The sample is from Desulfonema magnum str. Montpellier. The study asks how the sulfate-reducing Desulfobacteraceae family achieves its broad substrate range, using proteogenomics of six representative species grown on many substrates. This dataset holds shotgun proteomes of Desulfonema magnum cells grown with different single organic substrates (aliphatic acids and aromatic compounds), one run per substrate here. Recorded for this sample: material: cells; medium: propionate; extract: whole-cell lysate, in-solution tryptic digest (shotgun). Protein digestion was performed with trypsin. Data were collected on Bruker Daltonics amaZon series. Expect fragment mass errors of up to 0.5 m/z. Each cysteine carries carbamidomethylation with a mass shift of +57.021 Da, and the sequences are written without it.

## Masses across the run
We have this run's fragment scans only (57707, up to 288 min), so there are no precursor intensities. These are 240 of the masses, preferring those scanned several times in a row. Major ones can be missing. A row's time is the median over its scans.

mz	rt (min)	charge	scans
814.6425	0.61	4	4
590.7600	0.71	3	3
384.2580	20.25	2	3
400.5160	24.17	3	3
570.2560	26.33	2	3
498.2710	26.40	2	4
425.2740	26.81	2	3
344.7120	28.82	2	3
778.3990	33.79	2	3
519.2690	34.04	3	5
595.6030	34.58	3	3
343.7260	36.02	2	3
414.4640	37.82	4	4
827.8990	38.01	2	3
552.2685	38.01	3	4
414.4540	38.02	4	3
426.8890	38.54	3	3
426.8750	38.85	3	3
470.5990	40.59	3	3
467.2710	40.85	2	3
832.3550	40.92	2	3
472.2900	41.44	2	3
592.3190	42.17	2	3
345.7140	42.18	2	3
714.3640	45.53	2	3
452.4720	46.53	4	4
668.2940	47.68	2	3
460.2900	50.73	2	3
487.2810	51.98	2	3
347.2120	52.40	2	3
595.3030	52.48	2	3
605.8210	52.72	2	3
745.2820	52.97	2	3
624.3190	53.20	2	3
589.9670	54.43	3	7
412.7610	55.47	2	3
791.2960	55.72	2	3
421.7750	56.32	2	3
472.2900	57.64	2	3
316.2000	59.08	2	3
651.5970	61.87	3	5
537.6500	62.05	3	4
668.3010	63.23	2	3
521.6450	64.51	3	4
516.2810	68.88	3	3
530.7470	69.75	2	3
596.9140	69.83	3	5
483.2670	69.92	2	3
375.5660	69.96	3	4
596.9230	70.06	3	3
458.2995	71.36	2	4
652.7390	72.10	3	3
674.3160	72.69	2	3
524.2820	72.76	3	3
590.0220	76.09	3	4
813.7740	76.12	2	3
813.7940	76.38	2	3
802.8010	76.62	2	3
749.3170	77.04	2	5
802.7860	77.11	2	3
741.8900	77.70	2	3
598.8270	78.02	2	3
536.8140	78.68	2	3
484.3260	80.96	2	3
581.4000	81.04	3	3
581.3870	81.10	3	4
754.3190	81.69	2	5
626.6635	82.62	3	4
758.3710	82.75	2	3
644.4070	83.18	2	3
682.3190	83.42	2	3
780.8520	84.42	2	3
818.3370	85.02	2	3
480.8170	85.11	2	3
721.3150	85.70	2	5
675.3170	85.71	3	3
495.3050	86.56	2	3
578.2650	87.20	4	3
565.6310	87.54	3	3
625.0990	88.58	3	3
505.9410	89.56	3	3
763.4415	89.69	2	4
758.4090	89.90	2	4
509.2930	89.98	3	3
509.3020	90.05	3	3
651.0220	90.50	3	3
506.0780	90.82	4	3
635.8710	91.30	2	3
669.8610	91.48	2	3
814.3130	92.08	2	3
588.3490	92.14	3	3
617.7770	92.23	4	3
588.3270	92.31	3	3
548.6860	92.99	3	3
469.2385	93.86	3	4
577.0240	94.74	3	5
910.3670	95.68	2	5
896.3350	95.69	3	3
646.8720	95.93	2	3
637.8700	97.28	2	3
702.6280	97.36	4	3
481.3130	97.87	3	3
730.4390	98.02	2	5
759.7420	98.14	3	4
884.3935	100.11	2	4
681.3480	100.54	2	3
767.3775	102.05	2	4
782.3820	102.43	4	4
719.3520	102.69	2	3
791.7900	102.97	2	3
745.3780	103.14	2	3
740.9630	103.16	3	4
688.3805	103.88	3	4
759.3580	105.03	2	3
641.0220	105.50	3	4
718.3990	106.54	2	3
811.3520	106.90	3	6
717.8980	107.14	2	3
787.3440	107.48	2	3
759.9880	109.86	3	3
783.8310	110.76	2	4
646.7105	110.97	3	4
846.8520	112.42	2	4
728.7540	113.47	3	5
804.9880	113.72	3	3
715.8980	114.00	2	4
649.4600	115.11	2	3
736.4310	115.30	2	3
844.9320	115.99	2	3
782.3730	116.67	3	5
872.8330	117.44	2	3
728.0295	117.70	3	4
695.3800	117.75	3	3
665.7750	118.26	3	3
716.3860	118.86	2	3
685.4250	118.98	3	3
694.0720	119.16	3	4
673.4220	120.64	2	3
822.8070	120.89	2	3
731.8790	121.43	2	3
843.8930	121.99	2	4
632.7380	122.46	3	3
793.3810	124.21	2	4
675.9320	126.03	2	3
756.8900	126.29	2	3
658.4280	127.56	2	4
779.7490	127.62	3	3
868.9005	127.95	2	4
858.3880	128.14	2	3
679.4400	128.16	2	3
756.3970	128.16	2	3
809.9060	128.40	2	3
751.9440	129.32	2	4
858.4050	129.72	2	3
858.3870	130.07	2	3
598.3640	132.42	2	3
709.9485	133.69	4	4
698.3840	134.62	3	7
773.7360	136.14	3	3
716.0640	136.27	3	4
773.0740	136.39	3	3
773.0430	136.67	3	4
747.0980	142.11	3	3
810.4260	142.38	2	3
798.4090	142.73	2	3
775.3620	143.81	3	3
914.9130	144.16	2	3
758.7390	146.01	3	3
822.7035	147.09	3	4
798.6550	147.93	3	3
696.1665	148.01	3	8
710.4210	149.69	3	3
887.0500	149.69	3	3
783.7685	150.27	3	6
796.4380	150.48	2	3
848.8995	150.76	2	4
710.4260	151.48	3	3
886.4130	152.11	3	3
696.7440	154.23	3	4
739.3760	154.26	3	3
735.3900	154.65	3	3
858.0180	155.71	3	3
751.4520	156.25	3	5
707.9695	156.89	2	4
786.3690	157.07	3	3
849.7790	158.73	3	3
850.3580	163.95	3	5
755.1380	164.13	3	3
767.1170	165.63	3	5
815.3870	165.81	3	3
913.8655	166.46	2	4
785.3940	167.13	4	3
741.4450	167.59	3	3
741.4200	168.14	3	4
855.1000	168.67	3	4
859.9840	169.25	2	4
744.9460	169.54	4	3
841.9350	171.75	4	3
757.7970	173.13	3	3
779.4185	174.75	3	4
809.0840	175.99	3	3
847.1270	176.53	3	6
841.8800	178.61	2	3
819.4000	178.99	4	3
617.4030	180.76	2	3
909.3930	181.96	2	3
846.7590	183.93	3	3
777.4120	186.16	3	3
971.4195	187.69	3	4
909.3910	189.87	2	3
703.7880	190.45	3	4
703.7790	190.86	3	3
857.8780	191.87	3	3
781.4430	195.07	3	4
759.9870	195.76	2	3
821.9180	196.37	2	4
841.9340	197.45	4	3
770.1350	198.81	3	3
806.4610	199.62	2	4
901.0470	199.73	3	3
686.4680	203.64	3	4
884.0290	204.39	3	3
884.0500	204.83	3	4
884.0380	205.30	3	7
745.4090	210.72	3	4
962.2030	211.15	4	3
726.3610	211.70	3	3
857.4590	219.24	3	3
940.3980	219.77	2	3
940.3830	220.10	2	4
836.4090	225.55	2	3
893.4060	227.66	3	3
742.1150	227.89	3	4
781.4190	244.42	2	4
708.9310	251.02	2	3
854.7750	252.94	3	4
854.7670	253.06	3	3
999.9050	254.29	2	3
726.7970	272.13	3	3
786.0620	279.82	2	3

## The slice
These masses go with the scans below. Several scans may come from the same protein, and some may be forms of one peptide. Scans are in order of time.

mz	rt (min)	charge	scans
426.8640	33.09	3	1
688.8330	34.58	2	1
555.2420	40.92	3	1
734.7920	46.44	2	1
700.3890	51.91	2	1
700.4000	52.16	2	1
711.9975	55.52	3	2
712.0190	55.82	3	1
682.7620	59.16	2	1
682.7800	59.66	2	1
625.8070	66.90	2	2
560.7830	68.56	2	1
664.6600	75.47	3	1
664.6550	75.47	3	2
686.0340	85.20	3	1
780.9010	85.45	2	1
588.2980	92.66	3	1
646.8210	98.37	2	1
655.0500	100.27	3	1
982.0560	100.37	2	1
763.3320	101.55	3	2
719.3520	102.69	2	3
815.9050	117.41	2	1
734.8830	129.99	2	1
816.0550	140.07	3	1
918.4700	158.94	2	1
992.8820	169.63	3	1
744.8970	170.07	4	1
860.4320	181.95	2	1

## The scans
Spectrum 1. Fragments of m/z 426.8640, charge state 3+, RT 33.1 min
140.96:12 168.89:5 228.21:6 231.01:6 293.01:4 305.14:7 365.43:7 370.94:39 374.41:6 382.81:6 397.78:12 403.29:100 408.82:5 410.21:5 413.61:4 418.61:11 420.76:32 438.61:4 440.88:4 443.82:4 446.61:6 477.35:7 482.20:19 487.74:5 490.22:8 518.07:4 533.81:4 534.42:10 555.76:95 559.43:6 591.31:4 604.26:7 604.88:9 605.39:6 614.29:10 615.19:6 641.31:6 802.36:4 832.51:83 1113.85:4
Interpreted peaks: 140.96: a2, 305.14: y3, 370.94: y10 3+, 403.29: y11 3+, 420.76: p-H2O 3+, 446.61: y8 2+, 477.35: y5, 482.20: y9 2+, 487.74: b9 2+, 555.76: y10 2+, 604.26: y11 2+, 614.29: y6, 802.36: b7
Candidates:
1. APFAYDHGDSAK, probability 99%
Protein: Tryptophan synthase beta chain (trpB2, A0A975BJW1)

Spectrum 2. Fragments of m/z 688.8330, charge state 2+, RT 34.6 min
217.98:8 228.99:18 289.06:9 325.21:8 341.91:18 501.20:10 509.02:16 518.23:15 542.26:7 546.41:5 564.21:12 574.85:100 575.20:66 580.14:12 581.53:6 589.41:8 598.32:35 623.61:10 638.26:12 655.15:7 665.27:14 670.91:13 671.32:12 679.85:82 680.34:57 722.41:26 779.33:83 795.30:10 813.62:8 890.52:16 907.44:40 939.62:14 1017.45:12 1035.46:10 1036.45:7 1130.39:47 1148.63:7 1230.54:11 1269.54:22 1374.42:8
Interpreted peaks: 228.99: b2, 289.06: y3, 325.21: b3-NH3, 518.23: y10 2+, 546.41: y5-H2O, 564.21: y5, 574.85: y11 2+, 598.32: b5, 638.26: b6-NH3, 655.15: b6, 665.27: y6, 679.85: p-H2O 2+, 722.41: y7, 779.33: y8, 795.30: b8-H2O, 907.44: y9, 1017.45: y10-H2O, 1035.46: y10, 1036.45: y10 isotope, 1148.63: y11, 1230.54: b12
Candidates:
1. VELQQGGTCDAAK, probability 99%
Protein: Iron-sulfur cluster carrier protein (dnm_053950, A0A975BPR7)

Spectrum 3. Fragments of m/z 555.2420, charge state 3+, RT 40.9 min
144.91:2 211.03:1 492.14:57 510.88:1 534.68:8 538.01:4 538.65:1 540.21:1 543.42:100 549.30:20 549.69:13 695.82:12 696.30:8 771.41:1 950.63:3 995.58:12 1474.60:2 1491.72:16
Interpreted peaks: 492.14: y12-H2O 3+, 549.30: p-H2O 3+, 695.82: y11 2+, 771.41: y6, 950.63: b9, 1474.60: y12-NH3, 1491.72: y12
Candidates:
1. ATTPQHCPGYEQFK, probability 90%
Protein: Phosphohydrolase (dnm_085580, A0A975BWB5)

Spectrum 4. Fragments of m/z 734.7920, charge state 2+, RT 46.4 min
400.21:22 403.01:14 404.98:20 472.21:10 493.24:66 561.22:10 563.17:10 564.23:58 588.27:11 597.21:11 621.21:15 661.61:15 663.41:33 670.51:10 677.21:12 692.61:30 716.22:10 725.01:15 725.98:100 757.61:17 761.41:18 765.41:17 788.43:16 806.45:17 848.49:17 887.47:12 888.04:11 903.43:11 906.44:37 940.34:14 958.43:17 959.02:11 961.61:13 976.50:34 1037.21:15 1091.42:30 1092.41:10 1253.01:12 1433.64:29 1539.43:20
Interpreted peaks: 404.98: b3, 493.24: y4, 563.17: b5, 564.23: y5, 597.21: y12 2+, 663.41: y6, 725.98: p-H2O 2+, 788.43: b8-H2O, 806.45: b8, 887.47: b9-H2O, 906.44: y9, 958.43: b10-H2O, 976.50: b10, 1091.42: b11, 1092.41: b11 isotope
Candidates:
1. CDESAGSVVADCAK, probability 99%
Protein: receptor protein-tyrosine kinase (dnm_051250, A0A975BP15)

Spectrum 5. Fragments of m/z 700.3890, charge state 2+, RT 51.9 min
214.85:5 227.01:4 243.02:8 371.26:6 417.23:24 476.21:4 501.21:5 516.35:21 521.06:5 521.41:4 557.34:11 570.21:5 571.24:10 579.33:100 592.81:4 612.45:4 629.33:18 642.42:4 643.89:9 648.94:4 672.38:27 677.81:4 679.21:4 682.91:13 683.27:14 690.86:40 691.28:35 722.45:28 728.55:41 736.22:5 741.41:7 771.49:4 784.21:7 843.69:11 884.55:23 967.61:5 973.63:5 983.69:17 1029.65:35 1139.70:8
Interpreted peaks: 371.26: b3, 417.23: y4, 516.35: y5, 557.34: b5, 579.33: y11 2+, 612.45: y6-NH3, 629.33: y6, 643.89: y12 2+, 672.38: b6, 691.28: p-H2O 2+, 728.55: y7, 771.49: b7, 843.69: y8, 884.55: b8, 983.69: b9, 1029.65: y10
Candidates:
1. IEKGEDVIVGVNK, probability 99%
Protein: methylmalonyl-CoA mutase (sbm, A0A975BQT2)

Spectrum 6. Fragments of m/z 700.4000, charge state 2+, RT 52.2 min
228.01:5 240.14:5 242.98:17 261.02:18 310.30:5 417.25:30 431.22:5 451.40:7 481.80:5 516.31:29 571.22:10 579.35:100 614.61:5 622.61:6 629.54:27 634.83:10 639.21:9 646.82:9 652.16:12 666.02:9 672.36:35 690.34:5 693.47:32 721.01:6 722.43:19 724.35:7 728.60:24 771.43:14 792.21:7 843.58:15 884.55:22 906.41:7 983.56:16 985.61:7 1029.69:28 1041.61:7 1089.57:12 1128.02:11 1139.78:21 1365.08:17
The same precursor as scan 5 and at about the same time. Shared peaks include that scan's b9, y4, y5, y6, y7, y8, y10 and y11 2+.
Interpreted peaks: 261.02: y2, 417.25: y4, 516.31: y5, 579.35: y11 2+, 629.54: y6, 672.36: b6, 728.60: y7, 771.43: b7, 843.58: y8, 884.55: b8, 983.56: b9, 1029.69: y10, 1139.78: b11 or y11-H2O
Candidates:
1. IEKGEDVIVGVNK, probability 99%
Protein: methylmalonyl-CoA mutase (sbm, A0A975BQT2)

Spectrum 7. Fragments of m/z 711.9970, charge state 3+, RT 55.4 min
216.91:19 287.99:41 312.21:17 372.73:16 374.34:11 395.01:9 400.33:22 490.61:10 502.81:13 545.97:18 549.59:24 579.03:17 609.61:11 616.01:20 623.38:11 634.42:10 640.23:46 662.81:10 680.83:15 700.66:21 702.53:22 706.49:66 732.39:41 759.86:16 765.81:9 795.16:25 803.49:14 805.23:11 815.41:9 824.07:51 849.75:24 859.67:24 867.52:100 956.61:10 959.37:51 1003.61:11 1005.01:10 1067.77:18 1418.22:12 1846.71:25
Interpreted peaks: 216.91: b2, 287.99: b3, 400.33: y4, 490.61: y8 2+, 549.59: y15 3+, 616.01: b7, 640.23: y18 3+, 759.86: y13 2+, 803.49: b15 2+ or y7-NH3, 824.07: y15 2+, 867.52: y16 2+, 959.37: y18 2+, 1846.71: y17
Candidates:
1. TDAISGATHNVSCEYKPVGK, probability 90%
Protein: Cobalamin biosynthesis protein domain-containing protein (dnm_030350, A0A975BKD8)

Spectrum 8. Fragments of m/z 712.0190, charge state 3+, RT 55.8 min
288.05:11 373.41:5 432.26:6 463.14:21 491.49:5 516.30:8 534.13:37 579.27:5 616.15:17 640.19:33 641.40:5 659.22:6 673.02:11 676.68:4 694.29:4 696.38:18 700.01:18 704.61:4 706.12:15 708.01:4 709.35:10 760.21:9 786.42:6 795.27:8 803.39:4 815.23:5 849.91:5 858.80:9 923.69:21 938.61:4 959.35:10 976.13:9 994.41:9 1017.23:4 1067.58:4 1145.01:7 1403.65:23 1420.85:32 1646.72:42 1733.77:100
The same precursor as scan 7 and at about the same time. The peaks in common include that scan's b3, b7, y13 2+, y18 2+ and y18 3+.
Interpreted peaks: 288.05: b3, 534.13: b11 2+, 616.15: b7, 640.19: y18 3+, 706.12: p-H2O 3+, 709.35: y12 2+, 760.21: y13 2+, 786.42: y14-H2O 2+, 803.39: y7-NH3, 923.69: y17 2+, 959.35: y18 2+, 994.41: b19 2+, 1017.23: y19 2+, 1646.72: y15, 1733.77: y16
Candidates:
1. TDAISGATHNVSCEYKPVGK, probability 99%
Protein: Cobalamin biosynthesis protein domain-containing protein (dnm_030350, A0A975BKD8)

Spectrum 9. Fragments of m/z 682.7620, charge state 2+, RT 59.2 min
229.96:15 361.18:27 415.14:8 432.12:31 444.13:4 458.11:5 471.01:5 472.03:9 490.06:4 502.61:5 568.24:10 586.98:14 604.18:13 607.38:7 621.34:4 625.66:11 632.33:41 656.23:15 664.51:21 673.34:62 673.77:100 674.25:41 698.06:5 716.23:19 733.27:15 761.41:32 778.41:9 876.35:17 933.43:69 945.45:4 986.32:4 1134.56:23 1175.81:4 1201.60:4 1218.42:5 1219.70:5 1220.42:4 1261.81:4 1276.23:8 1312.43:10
Interpreted peaks: 229.96: b2, 361.18: b3, 415.14: b4-NH3, 432.12: b4, 472.03: b5-NH3, 502.61: y9 2+, 568.24: y10 2+, 604.18: b6, 625.66: y11 2+, 632.33: y5, 673.77: p-H2O 2+, 716.23: b7-NH3, 733.27: b7, 761.41: y6, 876.35: y7, 933.43: y8, 945.45: b9, 986.32: y9-H2O, 1218.42: b11
Candidates:
1. NDMAGDEPDSWK, probability 99%
Protein: Anaerobic cobalt chelatase (dnm_048060, A0A975BN45)

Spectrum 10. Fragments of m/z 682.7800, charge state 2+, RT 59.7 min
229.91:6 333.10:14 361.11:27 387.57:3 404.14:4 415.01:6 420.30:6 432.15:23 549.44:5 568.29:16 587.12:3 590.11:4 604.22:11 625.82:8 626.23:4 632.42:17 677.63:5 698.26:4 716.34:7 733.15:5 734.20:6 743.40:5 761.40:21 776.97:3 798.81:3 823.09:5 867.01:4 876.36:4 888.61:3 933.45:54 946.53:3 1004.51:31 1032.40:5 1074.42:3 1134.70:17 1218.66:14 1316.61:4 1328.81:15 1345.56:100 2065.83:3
The same precursor as scan 9 and at about the same time. Shared peaks include scan 9's b7, b11, y5, y6, y7, y8, y10 2+ and y11 2+.
Interpreted peaks: 333.10: a3 or y2, 361.11: b3, 404.14: a4, 420.30: y3, 432.15: b4, 568.29: y10 2+, 587.12: b6-NH3, 604.22: b6, 625.82: y11 2+, 632.42: y5, 716.34: b7-NH3, 733.15: b7, 743.40: y6-H2O, 761.40: y6, 876.36: y7, 933.45: y8, 1004.51: y9, 1032.40: b10, 1218.66: b11
Candidates:
1. NDMAGDEPDSWK, probability 99%
Protein: Anaerobic cobalt chelatase (dnm_048060, A0A975BN45)

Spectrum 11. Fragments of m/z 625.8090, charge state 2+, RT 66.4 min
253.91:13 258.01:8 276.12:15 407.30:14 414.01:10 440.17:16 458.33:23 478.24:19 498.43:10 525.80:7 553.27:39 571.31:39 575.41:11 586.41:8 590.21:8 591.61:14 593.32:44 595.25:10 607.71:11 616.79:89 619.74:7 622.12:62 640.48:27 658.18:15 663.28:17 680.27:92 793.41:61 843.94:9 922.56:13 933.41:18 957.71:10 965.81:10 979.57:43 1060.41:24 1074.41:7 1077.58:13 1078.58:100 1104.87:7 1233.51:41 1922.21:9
Interpreted peaks: 258.01: y2-H2O, 276.12: y2, 407.30: y3, 440.17: b5-H2O, 458.33: b5, 478.24: y4, 553.27: b6-H2O, 571.31: b6, 575.41: y5-H2O, 590.21: y11 2+, 593.32: y5, 616.79: p-H2O 2+, 640.48: b7-H2O, 658.18: b7, 663.28: y6-NH3, 680.27: y6, 793.41: y7, 922.56: y8, 979.57: y9, 1060.41: y10-H2O, 1078.58: y10
Candidates:
1. ATVGEISDAMEK, probability 99%
Protein: methylmalonyl-CoA mutase (sbm, A0A975BQT2)

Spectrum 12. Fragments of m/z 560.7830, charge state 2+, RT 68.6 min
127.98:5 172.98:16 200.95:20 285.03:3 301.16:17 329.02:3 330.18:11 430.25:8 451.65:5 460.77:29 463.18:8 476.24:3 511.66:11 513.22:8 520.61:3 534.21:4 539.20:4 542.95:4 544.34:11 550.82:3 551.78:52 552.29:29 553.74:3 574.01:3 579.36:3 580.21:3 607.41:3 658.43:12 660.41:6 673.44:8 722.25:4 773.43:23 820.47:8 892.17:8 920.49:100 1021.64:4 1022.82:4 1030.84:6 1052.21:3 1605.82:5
Interpreted peaks: 172.98: a2, 200.95: b2, 301.16: y3, 330.18: b3-H2O, 430.25: y4, 460.77: y8 2+, 463.18: b4, 511.66: y9 2+, 534.21: a5, 544.34: b5-H2O, 551.78: p-H2O 2+, 658.43: y6, 673.44: b6-H2O, 773.43: y7, 820.47: b7, 920.49: y8, 1021.64: y9
Candidates:
1. VTFDVEEGPK, probability 99%
Protein: Major cold shock protein (cspA2, A0A975BH51)

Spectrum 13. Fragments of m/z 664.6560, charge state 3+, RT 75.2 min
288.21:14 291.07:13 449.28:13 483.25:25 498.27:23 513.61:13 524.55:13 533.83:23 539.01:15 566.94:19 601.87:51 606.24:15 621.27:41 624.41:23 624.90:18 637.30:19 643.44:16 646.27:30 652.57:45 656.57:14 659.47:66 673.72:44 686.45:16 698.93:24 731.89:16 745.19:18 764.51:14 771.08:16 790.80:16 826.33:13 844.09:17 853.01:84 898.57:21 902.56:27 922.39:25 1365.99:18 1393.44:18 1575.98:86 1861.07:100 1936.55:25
Interpreted peaks: 288.21: b3, 483.25: y5, 498.27: b9 2+, 539.01: b10-H2O 2+, 621.27: y19 3+, 624.41: y13 2+, 646.27: b6, 673.72: y14 2+, 698.93: b14 2+, 731.89: y15 2+, 745.19: b7, 790.80: b16 2+, 826.33: b17 2+, 844.09: y17-H2O 2+, 853.01: y17 2+, 898.57: y10, 902.56: y18 2+, 922.39: y19-H2O 2+ or y19-NH3 2+, 1575.98: y16, 1861.07: y19
Candidates:
1. MGVENDVHIVGASSLAAGHK, probability 99%
Protein: methylmalonyl-CoA mutase (sbm, A0A975BQT2)

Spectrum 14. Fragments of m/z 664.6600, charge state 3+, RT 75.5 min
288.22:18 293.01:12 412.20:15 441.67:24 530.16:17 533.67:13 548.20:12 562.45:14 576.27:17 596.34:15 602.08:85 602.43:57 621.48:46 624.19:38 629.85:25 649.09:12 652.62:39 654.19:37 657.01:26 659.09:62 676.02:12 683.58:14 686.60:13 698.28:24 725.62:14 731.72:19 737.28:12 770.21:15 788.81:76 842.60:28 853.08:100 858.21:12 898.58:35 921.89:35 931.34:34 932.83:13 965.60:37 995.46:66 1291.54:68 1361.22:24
Same precursor as scan 13 and at about the same time. Shared peaks include that scan's b3, y10, y13 2+, y15 2+, y17 2+ and y19 3+.
Interpreted peaks: 288.22: b3, 412.20: y4, 548.20: b10 2+, 576.27: b11 2+, 596.34: y6, 602.08: y18 3+, 621.48: y19 3+, 624.19: y13 2+, 659.09: p-H2O 3+, 683.58: y7, 731.72: y15 2+, 788.81: y16 2+, 853.08: y17 2+, 898.58: y10, 931.34: y19 2+, 995.46: b9
Candidates:
1. MGVENDVHIVGASSLAAGHK, probability 99%
Protein: methylmalonyl-CoA mutase (sbm, A0A975BQT2)

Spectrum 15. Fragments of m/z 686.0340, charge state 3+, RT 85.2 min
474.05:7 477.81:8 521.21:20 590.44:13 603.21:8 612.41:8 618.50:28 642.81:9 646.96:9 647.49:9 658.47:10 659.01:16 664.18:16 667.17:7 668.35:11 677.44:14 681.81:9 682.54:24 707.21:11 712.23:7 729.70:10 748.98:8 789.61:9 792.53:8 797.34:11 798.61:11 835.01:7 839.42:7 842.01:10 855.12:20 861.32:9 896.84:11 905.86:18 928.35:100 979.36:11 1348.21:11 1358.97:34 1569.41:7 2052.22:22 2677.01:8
Interpreted peaks: 477.81: y10 2+, 590.44: y12 2+, 646.96: b19 3+ or y19-H2O 3+, 658.47: y6, 664.18: b13 2+, 712.23: y7-NH3, 729.70: y7, 792.53: b16 2+, 797.34: y16 2+, 842.01: b17 2+, 855.12: y17 2+, 896.84: b18-H2O 2+, 905.86: b18 2+, 928.35: y18 2+, 979.36: y19 2+
Candidates:
1. VTFDVEEGPKGPAAANVQKV, probability 99%
Protein: Major cold shock protein (cspA2, A0A975BH51)

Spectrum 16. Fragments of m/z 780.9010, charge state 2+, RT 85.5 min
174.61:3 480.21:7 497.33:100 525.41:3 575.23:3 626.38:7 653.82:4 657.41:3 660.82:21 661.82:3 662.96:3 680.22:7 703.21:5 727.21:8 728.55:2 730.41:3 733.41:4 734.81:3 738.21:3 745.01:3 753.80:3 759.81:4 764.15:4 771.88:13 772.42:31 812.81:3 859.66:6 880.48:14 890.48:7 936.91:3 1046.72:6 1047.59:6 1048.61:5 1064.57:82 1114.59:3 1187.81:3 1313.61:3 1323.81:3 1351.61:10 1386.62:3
Interpreted peaks: 480.21: y5-NH3, 497.33: y5, 575.23: b6, 626.38: y6, 771.88: p-H2O 2+, 1064.57: b10, 1386.62: b14
Candidates:
1. AALVYGQMTEPPGAR, probability 98%
Protein: ATP synthase subunit beta (atpD, A0A975BXK7)

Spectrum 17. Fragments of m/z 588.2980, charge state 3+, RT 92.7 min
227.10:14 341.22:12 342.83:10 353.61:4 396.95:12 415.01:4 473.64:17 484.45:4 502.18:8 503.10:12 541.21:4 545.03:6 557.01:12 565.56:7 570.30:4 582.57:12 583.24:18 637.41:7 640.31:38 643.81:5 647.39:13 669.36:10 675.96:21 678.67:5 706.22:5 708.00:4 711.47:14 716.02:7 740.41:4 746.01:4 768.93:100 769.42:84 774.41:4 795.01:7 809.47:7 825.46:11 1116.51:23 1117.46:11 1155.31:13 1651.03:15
Interpreted peaks: 227.10: b2, 473.64: y8 2+, 484.45: b5, 502.18: y9 2+, 582.57: p-H2O 3+, 640.31: y11 2+, 647.39: b6, 675.96: y12 2+, 711.47: y13 2+, 768.93: y14 2+, 795.01: b15 2+, 825.46: y15 2+, 1116.51: y10, 1117.46: y10 isotope
Candidates:
1. ILDAAYIGDEHYGVAR, probability 99%
Protein: ATP synthase subunit beta (atpD, A0A975BXK7)

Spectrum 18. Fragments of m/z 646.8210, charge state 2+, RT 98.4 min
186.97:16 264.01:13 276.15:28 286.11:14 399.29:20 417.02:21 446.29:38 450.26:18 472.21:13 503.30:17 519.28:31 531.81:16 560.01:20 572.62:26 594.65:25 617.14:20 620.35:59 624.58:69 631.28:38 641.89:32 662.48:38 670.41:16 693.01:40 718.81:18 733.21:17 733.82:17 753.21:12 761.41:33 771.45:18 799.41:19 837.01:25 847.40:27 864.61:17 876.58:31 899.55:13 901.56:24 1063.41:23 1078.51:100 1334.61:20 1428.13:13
Interpreted peaks: 276.15: y2, 286.11: b3, 399.29: b4-H2O, 446.29: y4, 631.28: b6, 662.48: y6, 761.41: y7, 847.40: b8, 876.58: y8, 1078.51: y10
Candidates:
1. TIAMDVTDGLTR, probability 99%
Protein: ATP synthase subunit beta (atpD, A0A975BXK7)

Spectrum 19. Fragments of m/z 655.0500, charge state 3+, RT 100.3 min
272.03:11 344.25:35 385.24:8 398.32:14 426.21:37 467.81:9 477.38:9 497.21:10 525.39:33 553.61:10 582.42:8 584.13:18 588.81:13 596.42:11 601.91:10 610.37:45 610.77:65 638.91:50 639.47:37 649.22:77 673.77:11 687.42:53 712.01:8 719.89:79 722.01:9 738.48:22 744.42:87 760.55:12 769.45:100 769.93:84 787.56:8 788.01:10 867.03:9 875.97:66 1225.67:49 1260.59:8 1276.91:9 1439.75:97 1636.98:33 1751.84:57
Interpreted peaks: 344.25: y6 2+, 398.32: a4, 426.21: b4, 467.81: b9 2+, 477.38: y4, 525.39: b5 or b10 2+, 553.61: b11 2+, 582.42: b6, 610.77: b12 2+, 638.91: b13 2+, 649.22: p-H2O 3+, 687.42: y6, 719.89: y14 2+, 738.48: b7, 744.42: y7, 760.55: y15-H2O 2+, 769.45: y15 2+, 787.56: b16 2+, 867.03: y17-H2O 2+, 875.97: y17 2+, 1225.67: y12, 1276.91: b13, 1636.98: y16
Candidates:
1. VLNVVGRPVDGLGPISQDK, probability 99%
Protein: ATP synthase subunit beta (atpD, A0A975BXK7)

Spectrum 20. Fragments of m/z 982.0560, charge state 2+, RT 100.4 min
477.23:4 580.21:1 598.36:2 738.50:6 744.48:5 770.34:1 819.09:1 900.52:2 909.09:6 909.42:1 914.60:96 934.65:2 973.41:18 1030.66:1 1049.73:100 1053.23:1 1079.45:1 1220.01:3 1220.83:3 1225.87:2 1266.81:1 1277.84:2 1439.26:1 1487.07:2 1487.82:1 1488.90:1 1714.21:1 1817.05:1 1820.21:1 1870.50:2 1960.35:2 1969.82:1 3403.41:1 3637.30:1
Same neutral mass as scan 19, in a different charge state and at about the same time. Recurring here: scan 19's b7, y4 and y7.
Interpreted peaks: 477.23: y4, 738.50: b7, 744.48: y7, 909.09: b18 2+, 914.60: y9, 934.65: b9, 973.41: p-H2O 2+, 1049.73: b10, 1220.01: b12, 1220.83: b12 isotope, 1487.07: b15, 1817.05: b18
Candidates:
1. VLNVVGRPVDGLGPISQDK, probability 90%
Protein: ATP synthase subunit beta (atpD, A0A975BXK7)

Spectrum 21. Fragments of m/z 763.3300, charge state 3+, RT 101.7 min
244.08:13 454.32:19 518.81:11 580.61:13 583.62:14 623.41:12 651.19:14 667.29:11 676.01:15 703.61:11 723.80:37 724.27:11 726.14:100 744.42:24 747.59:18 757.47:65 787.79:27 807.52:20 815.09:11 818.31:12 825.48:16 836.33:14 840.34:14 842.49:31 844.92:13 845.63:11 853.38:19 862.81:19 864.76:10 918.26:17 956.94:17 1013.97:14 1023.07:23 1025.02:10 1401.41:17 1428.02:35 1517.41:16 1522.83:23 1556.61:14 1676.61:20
Interpreted peaks: 244.08: y2, 454.32: y4, 651.19: y10 2+, 667.29: b12 2+, 723.80: b13 2+, 757.47: p-H2O 3+, 787.79: b14 2+, 825.48: y7-NH3, 842.49: y7, 853.38: b15 2+, 918.26: b16 2+, 1013.97: b18-H2O 2+, 1023.07: b18 2+, 1556.61: b14-H2O
Candidates:
1. QSGGHGQYGDCWIQMEPLPK, probability 90%
Protein: Elongation factor G (fusA2, A0A975GQC8)

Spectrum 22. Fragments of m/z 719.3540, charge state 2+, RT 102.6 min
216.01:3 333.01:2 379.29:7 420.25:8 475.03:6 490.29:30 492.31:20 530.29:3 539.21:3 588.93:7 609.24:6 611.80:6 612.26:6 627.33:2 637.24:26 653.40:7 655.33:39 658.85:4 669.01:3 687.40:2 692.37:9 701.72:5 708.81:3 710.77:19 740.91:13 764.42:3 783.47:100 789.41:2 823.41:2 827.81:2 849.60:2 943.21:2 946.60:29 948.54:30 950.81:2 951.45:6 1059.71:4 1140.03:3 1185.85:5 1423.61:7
Interpreted peaks: 216.01: b2, 379.29: b3, 490.29: y4, 492.31: b4, 530.29: y9 2+, 611.80: y10 2+, 627.33: a5, 637.24: b5-H2O, 653.40: y11-H2O 2+, 655.33: b5, 783.47: y7, 849.60: b7, 946.60: y8, 948.54: b8, 1059.71: y9
Candidates:
1. NTYIYPPVPSMR, probability 99%
Protein: methylmalonyl-CoA mutase (sbm, A0A975BQT2)

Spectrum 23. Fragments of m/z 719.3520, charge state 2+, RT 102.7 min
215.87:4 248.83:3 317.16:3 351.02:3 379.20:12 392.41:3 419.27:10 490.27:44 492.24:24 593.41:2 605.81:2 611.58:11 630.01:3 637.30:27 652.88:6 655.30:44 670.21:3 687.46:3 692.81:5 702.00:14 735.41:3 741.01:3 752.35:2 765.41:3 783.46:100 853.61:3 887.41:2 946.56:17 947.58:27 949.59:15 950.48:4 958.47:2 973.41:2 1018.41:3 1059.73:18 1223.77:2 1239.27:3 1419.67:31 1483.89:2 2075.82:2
Same precursor as scan 22 and at about the same time. Shared peaks include scan 22's b3, b4, b5, y4, y7, y8, y9 and y10 2+.
Interpreted peaks: 379.20: b3, 392.41: y7 2+, 490.27: y4, 492.24: b4, 611.58: y10 2+, 637.30: b5-H2O, 655.30: b5, 735.41: b6-NH3, 752.35: b6, 765.41: y7-H2O, 783.46: y7, 946.56: y8, 1059.73: y9
Candidates:
1. NTYIYPPVPSMR, probability 99%
Protein: methylmalonyl-CoA mutase (sbm, A0A975BQT2)

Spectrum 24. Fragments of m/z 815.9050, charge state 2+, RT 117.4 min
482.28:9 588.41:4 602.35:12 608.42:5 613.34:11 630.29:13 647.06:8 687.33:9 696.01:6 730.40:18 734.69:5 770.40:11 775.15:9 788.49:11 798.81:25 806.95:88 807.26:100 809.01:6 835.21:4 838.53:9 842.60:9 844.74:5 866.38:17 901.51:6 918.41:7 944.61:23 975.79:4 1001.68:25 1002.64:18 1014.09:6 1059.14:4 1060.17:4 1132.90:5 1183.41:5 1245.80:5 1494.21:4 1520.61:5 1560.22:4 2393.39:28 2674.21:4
Interpreted peaks: 482.28: b4-NH3, 602.35: y5, 613.34: b5-NH3, 630.29: b5, 687.33: b6, 730.40: y6, 770.40: b7-H2O, 788.49: b7, 807.26: p-H2O 2+, 901.51: b8, 944.61: y8, 1001.68: y9, 1002.64: y9 isotope, 1245.80: y11
Candidates:
1. QEQLMGTIQNDILK, probability 99%
Protein: methylmalonyl-CoA mutase (sbm, A0A975BQT2)

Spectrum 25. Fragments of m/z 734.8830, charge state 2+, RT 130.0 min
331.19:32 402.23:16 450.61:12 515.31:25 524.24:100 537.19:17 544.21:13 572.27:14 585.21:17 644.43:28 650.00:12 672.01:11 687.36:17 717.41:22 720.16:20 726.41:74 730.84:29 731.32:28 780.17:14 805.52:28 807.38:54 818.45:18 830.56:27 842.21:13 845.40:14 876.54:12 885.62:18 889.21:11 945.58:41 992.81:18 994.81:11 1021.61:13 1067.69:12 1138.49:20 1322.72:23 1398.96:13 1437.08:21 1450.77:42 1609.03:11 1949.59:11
Interpreted peaks: 331.19: y3, 402.23: y4, 515.31: y5, 524.24: b5, 644.43: y6, 807.38: b8-H2O, 830.56: y8, 945.58: y9, 1067.69: b10, 1138.49: b11, 1322.72: b13
Candidates:
1. [-17.0265]-QGQNLDSVEIALAK, probability 99%
Protein: Anaerobic cobalt chelatase (dnm_048060, A0A975BN45)

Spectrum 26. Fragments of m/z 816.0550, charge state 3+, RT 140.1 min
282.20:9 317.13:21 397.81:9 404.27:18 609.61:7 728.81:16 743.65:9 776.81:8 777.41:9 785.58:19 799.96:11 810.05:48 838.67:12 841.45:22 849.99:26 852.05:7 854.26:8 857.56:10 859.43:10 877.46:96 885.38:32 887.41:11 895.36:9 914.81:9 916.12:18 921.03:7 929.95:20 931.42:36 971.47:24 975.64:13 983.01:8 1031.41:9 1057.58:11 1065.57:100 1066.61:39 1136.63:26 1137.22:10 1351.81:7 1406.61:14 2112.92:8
Interpreted peaks: 317.13: y3, 404.27: y4, 609.61: y11 2+, 728.81: b15 2+, 785.58: b16 2+, 810.05: p-H2O 3+, 838.67: y16 2+, 841.45: b9, 849.99: b17 2+, 859.43: y8-H2O, 877.46: y8, 885.38: b18 2+, 931.42: y18 2+, 1031.41: y20 2+, 1057.58: b11, 1065.57: b21 2+, 1136.63: b23 2+, 2112.92: b21-NH3
Candidates:
1. ALEAVTNAAESDGNLLEACISAAR, probability 90%
Protein: methylmalonyl-CoA mutase (sbm, A0A975BQT2)

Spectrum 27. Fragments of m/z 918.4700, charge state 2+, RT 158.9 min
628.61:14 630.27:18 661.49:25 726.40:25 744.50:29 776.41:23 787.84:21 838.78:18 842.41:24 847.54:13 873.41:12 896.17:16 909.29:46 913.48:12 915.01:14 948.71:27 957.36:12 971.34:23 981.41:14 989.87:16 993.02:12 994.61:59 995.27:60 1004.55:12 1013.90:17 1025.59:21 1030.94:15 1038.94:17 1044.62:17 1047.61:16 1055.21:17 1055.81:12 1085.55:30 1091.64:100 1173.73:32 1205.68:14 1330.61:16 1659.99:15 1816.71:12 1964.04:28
Interpreted peaks: 661.49: y5, 726.40: b8-H2O, 744.50: b8, 776.41: y6, 847.54: y7, 909.29: p-H2O 2+, 994.61: y8, 1091.64: y9, 1205.68: y10
Candidates:
1. IFVGAAANPFADPFEIR via the M+1 peak, probability 90%
Protein: Methylenetetrahydrofolate reductase (dnm_033650, A0A975BKY2)

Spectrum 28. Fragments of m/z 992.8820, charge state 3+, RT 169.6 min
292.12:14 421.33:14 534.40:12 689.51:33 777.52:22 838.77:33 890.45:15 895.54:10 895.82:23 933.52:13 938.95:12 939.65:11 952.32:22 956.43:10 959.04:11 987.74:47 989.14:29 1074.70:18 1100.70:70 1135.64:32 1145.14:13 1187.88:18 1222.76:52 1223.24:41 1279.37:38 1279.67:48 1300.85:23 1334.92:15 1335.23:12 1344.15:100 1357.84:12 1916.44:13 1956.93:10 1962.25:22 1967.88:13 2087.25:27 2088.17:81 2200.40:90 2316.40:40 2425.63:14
Interpreted peaks: 421.33: b3, 534.40: b4, 689.51: y6, 777.52: b6, 838.77: y15 2+, 895.82: y16 2+, 933.52: y8, 938.95: y25 3+, 952.32: y17 2+, 956.43: b17-H2O 2+, 987.74: y18 2+, 1074.70: b9, 1100.70: y20 2+, 1135.64: y10, 1187.88: b10, 1300.85: b11, 1357.84: b12, 2087.25: y19, 2200.40: y20
Candidates:
1. YKELQDIIAILGIEELSDEDKVTVSR, probability 99%
Protein: ATP synthase subunit beta (atpD, A0A975BXK7)

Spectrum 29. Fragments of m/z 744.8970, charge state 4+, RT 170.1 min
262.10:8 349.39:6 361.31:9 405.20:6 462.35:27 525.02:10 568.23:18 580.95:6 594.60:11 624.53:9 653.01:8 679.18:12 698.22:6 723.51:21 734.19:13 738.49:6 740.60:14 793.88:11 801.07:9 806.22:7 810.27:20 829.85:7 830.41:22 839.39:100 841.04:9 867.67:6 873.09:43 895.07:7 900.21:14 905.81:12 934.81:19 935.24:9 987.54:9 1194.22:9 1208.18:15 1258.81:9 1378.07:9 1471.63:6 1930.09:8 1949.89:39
Interpreted peaks: 262.10: y2, 361.31: y3, 462.35: y4, 525.02: y9 2+, 568.23: y10 2+, 594.60: b10 2+, 734.19: y20 3+, 740.60: p-H2O 4+, 806.22: b21 3+, 810.27: y14 2+, 829.85: y15-H2O 2+, 839.39: y15 2+ or b22 3+, 873.09: b23 3+, 900.21: b24-H2O 3+ or b24-NH3 3+, 935.24: b25 3+, 987.54: y18 2+
Candidates:
1. YKELQDIIAILGIEELSDEDKVTVSR, probability 99%
Protein: ATP synthase subunit beta (atpD, A0A975BXK7)

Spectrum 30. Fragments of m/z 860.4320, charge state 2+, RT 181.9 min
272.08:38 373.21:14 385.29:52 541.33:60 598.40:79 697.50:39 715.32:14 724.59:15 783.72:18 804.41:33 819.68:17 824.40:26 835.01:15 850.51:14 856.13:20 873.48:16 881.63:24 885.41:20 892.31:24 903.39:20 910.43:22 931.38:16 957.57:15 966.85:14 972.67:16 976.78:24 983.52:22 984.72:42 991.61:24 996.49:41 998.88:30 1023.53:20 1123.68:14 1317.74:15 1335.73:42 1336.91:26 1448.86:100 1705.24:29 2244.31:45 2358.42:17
Interpreted peaks: 272.08: y2, 385.29: y3, 541.33: y5, 598.40: y6, 697.50: y7, 881.63: y9, 892.31: b9-H2O, 910.43: b9, 996.49: y10, 1023.53: b10, 1317.74: b14-H2O, 1335.73: b14, 1336.91: b14 isotope, 1448.86: b15
Candidates:
1. GSGFEFVDAIVGGVIPR, probability 99%
Protein: Elongation factor G (fusA2, A0A975GQC8)

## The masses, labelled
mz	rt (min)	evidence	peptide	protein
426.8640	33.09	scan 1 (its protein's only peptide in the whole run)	APFAYDHGDSAK	trpB2 (rests on one peptide)
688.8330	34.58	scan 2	VELQQGGTCDAAK	Iron-sulfur cluster carrier protein (A0A975BPR7)
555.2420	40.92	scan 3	ATTPQHCPGYEQFK	Phosphohydrolase (A0A975BWB5)
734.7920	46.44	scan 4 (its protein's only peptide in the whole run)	CDESAGSVVADCAK	receptor protein-tyrosine kinase (A0A975BP15) (rests on one peptide)
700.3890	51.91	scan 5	IEKGEDVIVGVNK	sbm
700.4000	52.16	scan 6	IEKGEDVIVGVNK	sbm
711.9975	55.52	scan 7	TDAISGATHNVSCEYKPVGK	Cobalamin biosynthesis protein domain-containing protein (A0A975BKD8)
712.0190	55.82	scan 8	TDAISGATHNVSCEYKPVGK	Cobalamin biosynthesis protein domain-containing protein (A0A975BKD8)
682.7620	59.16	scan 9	NDMAGDEPDSWK	Anaerobic cobalt chelatase (A0A975BN45)
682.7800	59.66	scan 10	NDMAGDEPDSWK	Anaerobic cobalt chelatase (A0A975BN45)
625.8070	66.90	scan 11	ATVGEISDAMEK	sbm
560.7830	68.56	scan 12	VTFDVEEGPK	cspA2
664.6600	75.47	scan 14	MGVENDVHIVGASSLAAGHK	sbm
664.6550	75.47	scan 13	MGVENDVHIVGASSLAAGHK	sbm
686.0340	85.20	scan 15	VTFDVEEGPKGPAAANVQKV	cspA2
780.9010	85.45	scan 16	AALVYGQMTEPPGAR	atpD
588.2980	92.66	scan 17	ILDAAYIGDEHYGVAR	atpD
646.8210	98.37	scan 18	TIAMDVTDGLTR	atpD
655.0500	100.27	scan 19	VLNVVGRPVDGLGPISQDK	atpD
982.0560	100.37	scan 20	VLNVVGRPVDGLGPISQDK	atpD
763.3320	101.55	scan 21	QSGGHGQYGDCWIQMEPLPK	fusA2
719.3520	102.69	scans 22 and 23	NTYIYPPVPSMR	sbm
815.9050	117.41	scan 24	QEQLMGTIQNDILK	sbm
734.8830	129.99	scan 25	[-17.0265]-QGQNLDSVEIALAK	Anaerobic cobalt chelatase (A0A975BN45)
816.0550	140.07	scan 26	ALEAVTNAAESDGNLLEACISAAR	sbm
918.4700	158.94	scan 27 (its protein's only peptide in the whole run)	IFVGAAANPFADPFEIR via the M+1 peak	Methylenetetrahydrofolate reductase (A0A975BKY2) (rests on one peptide)
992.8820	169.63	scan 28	YKELQDIIAILGIEELSDEDKVTVSR	atpD
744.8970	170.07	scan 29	YKELQDIIAILGIEELSDEDKVTVSR	atpD
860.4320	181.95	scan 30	GSGFEFVDAIVGGVIPR	fusA2

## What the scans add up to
- Scans 5, 6, 11, 13, 14, 22, 23, 24 and 26: 6 peptides of methylmalonyl-CoA mutase (sbm, A0A975BQT2). These scans cover residues 179-192, 198-209, 447-459, 501-524, 527-538 and 627-646 of its 710 residues.
- Scans 9, 10 and 25: 2 peptides of Anaerobic cobalt chelatase (dnm_048060, A0A975BN45). These scans cover residues 85-98 and 244-255 of its 293 residues.
- Scans 12 and 15: 2 peptides of Major cold shock protein (cspA2, A0A975BH51). These scans cover residues 47-66 of its 66 residues.
- Scans 16, 17, 18, 19, 20, 28 and 29: 5 peptides of ATP synthase subunit beta (atpD, A0A975BXK7). These scans cover residues 61-72, 95-113, 210-224, 352-367 and 376-401 of its 471 residues.
- Scans 21 and 30: 2 peptides of Elongation factor G (fusA2, A0A975GQC8). These scans cover residues 495-531 of its 690 residues.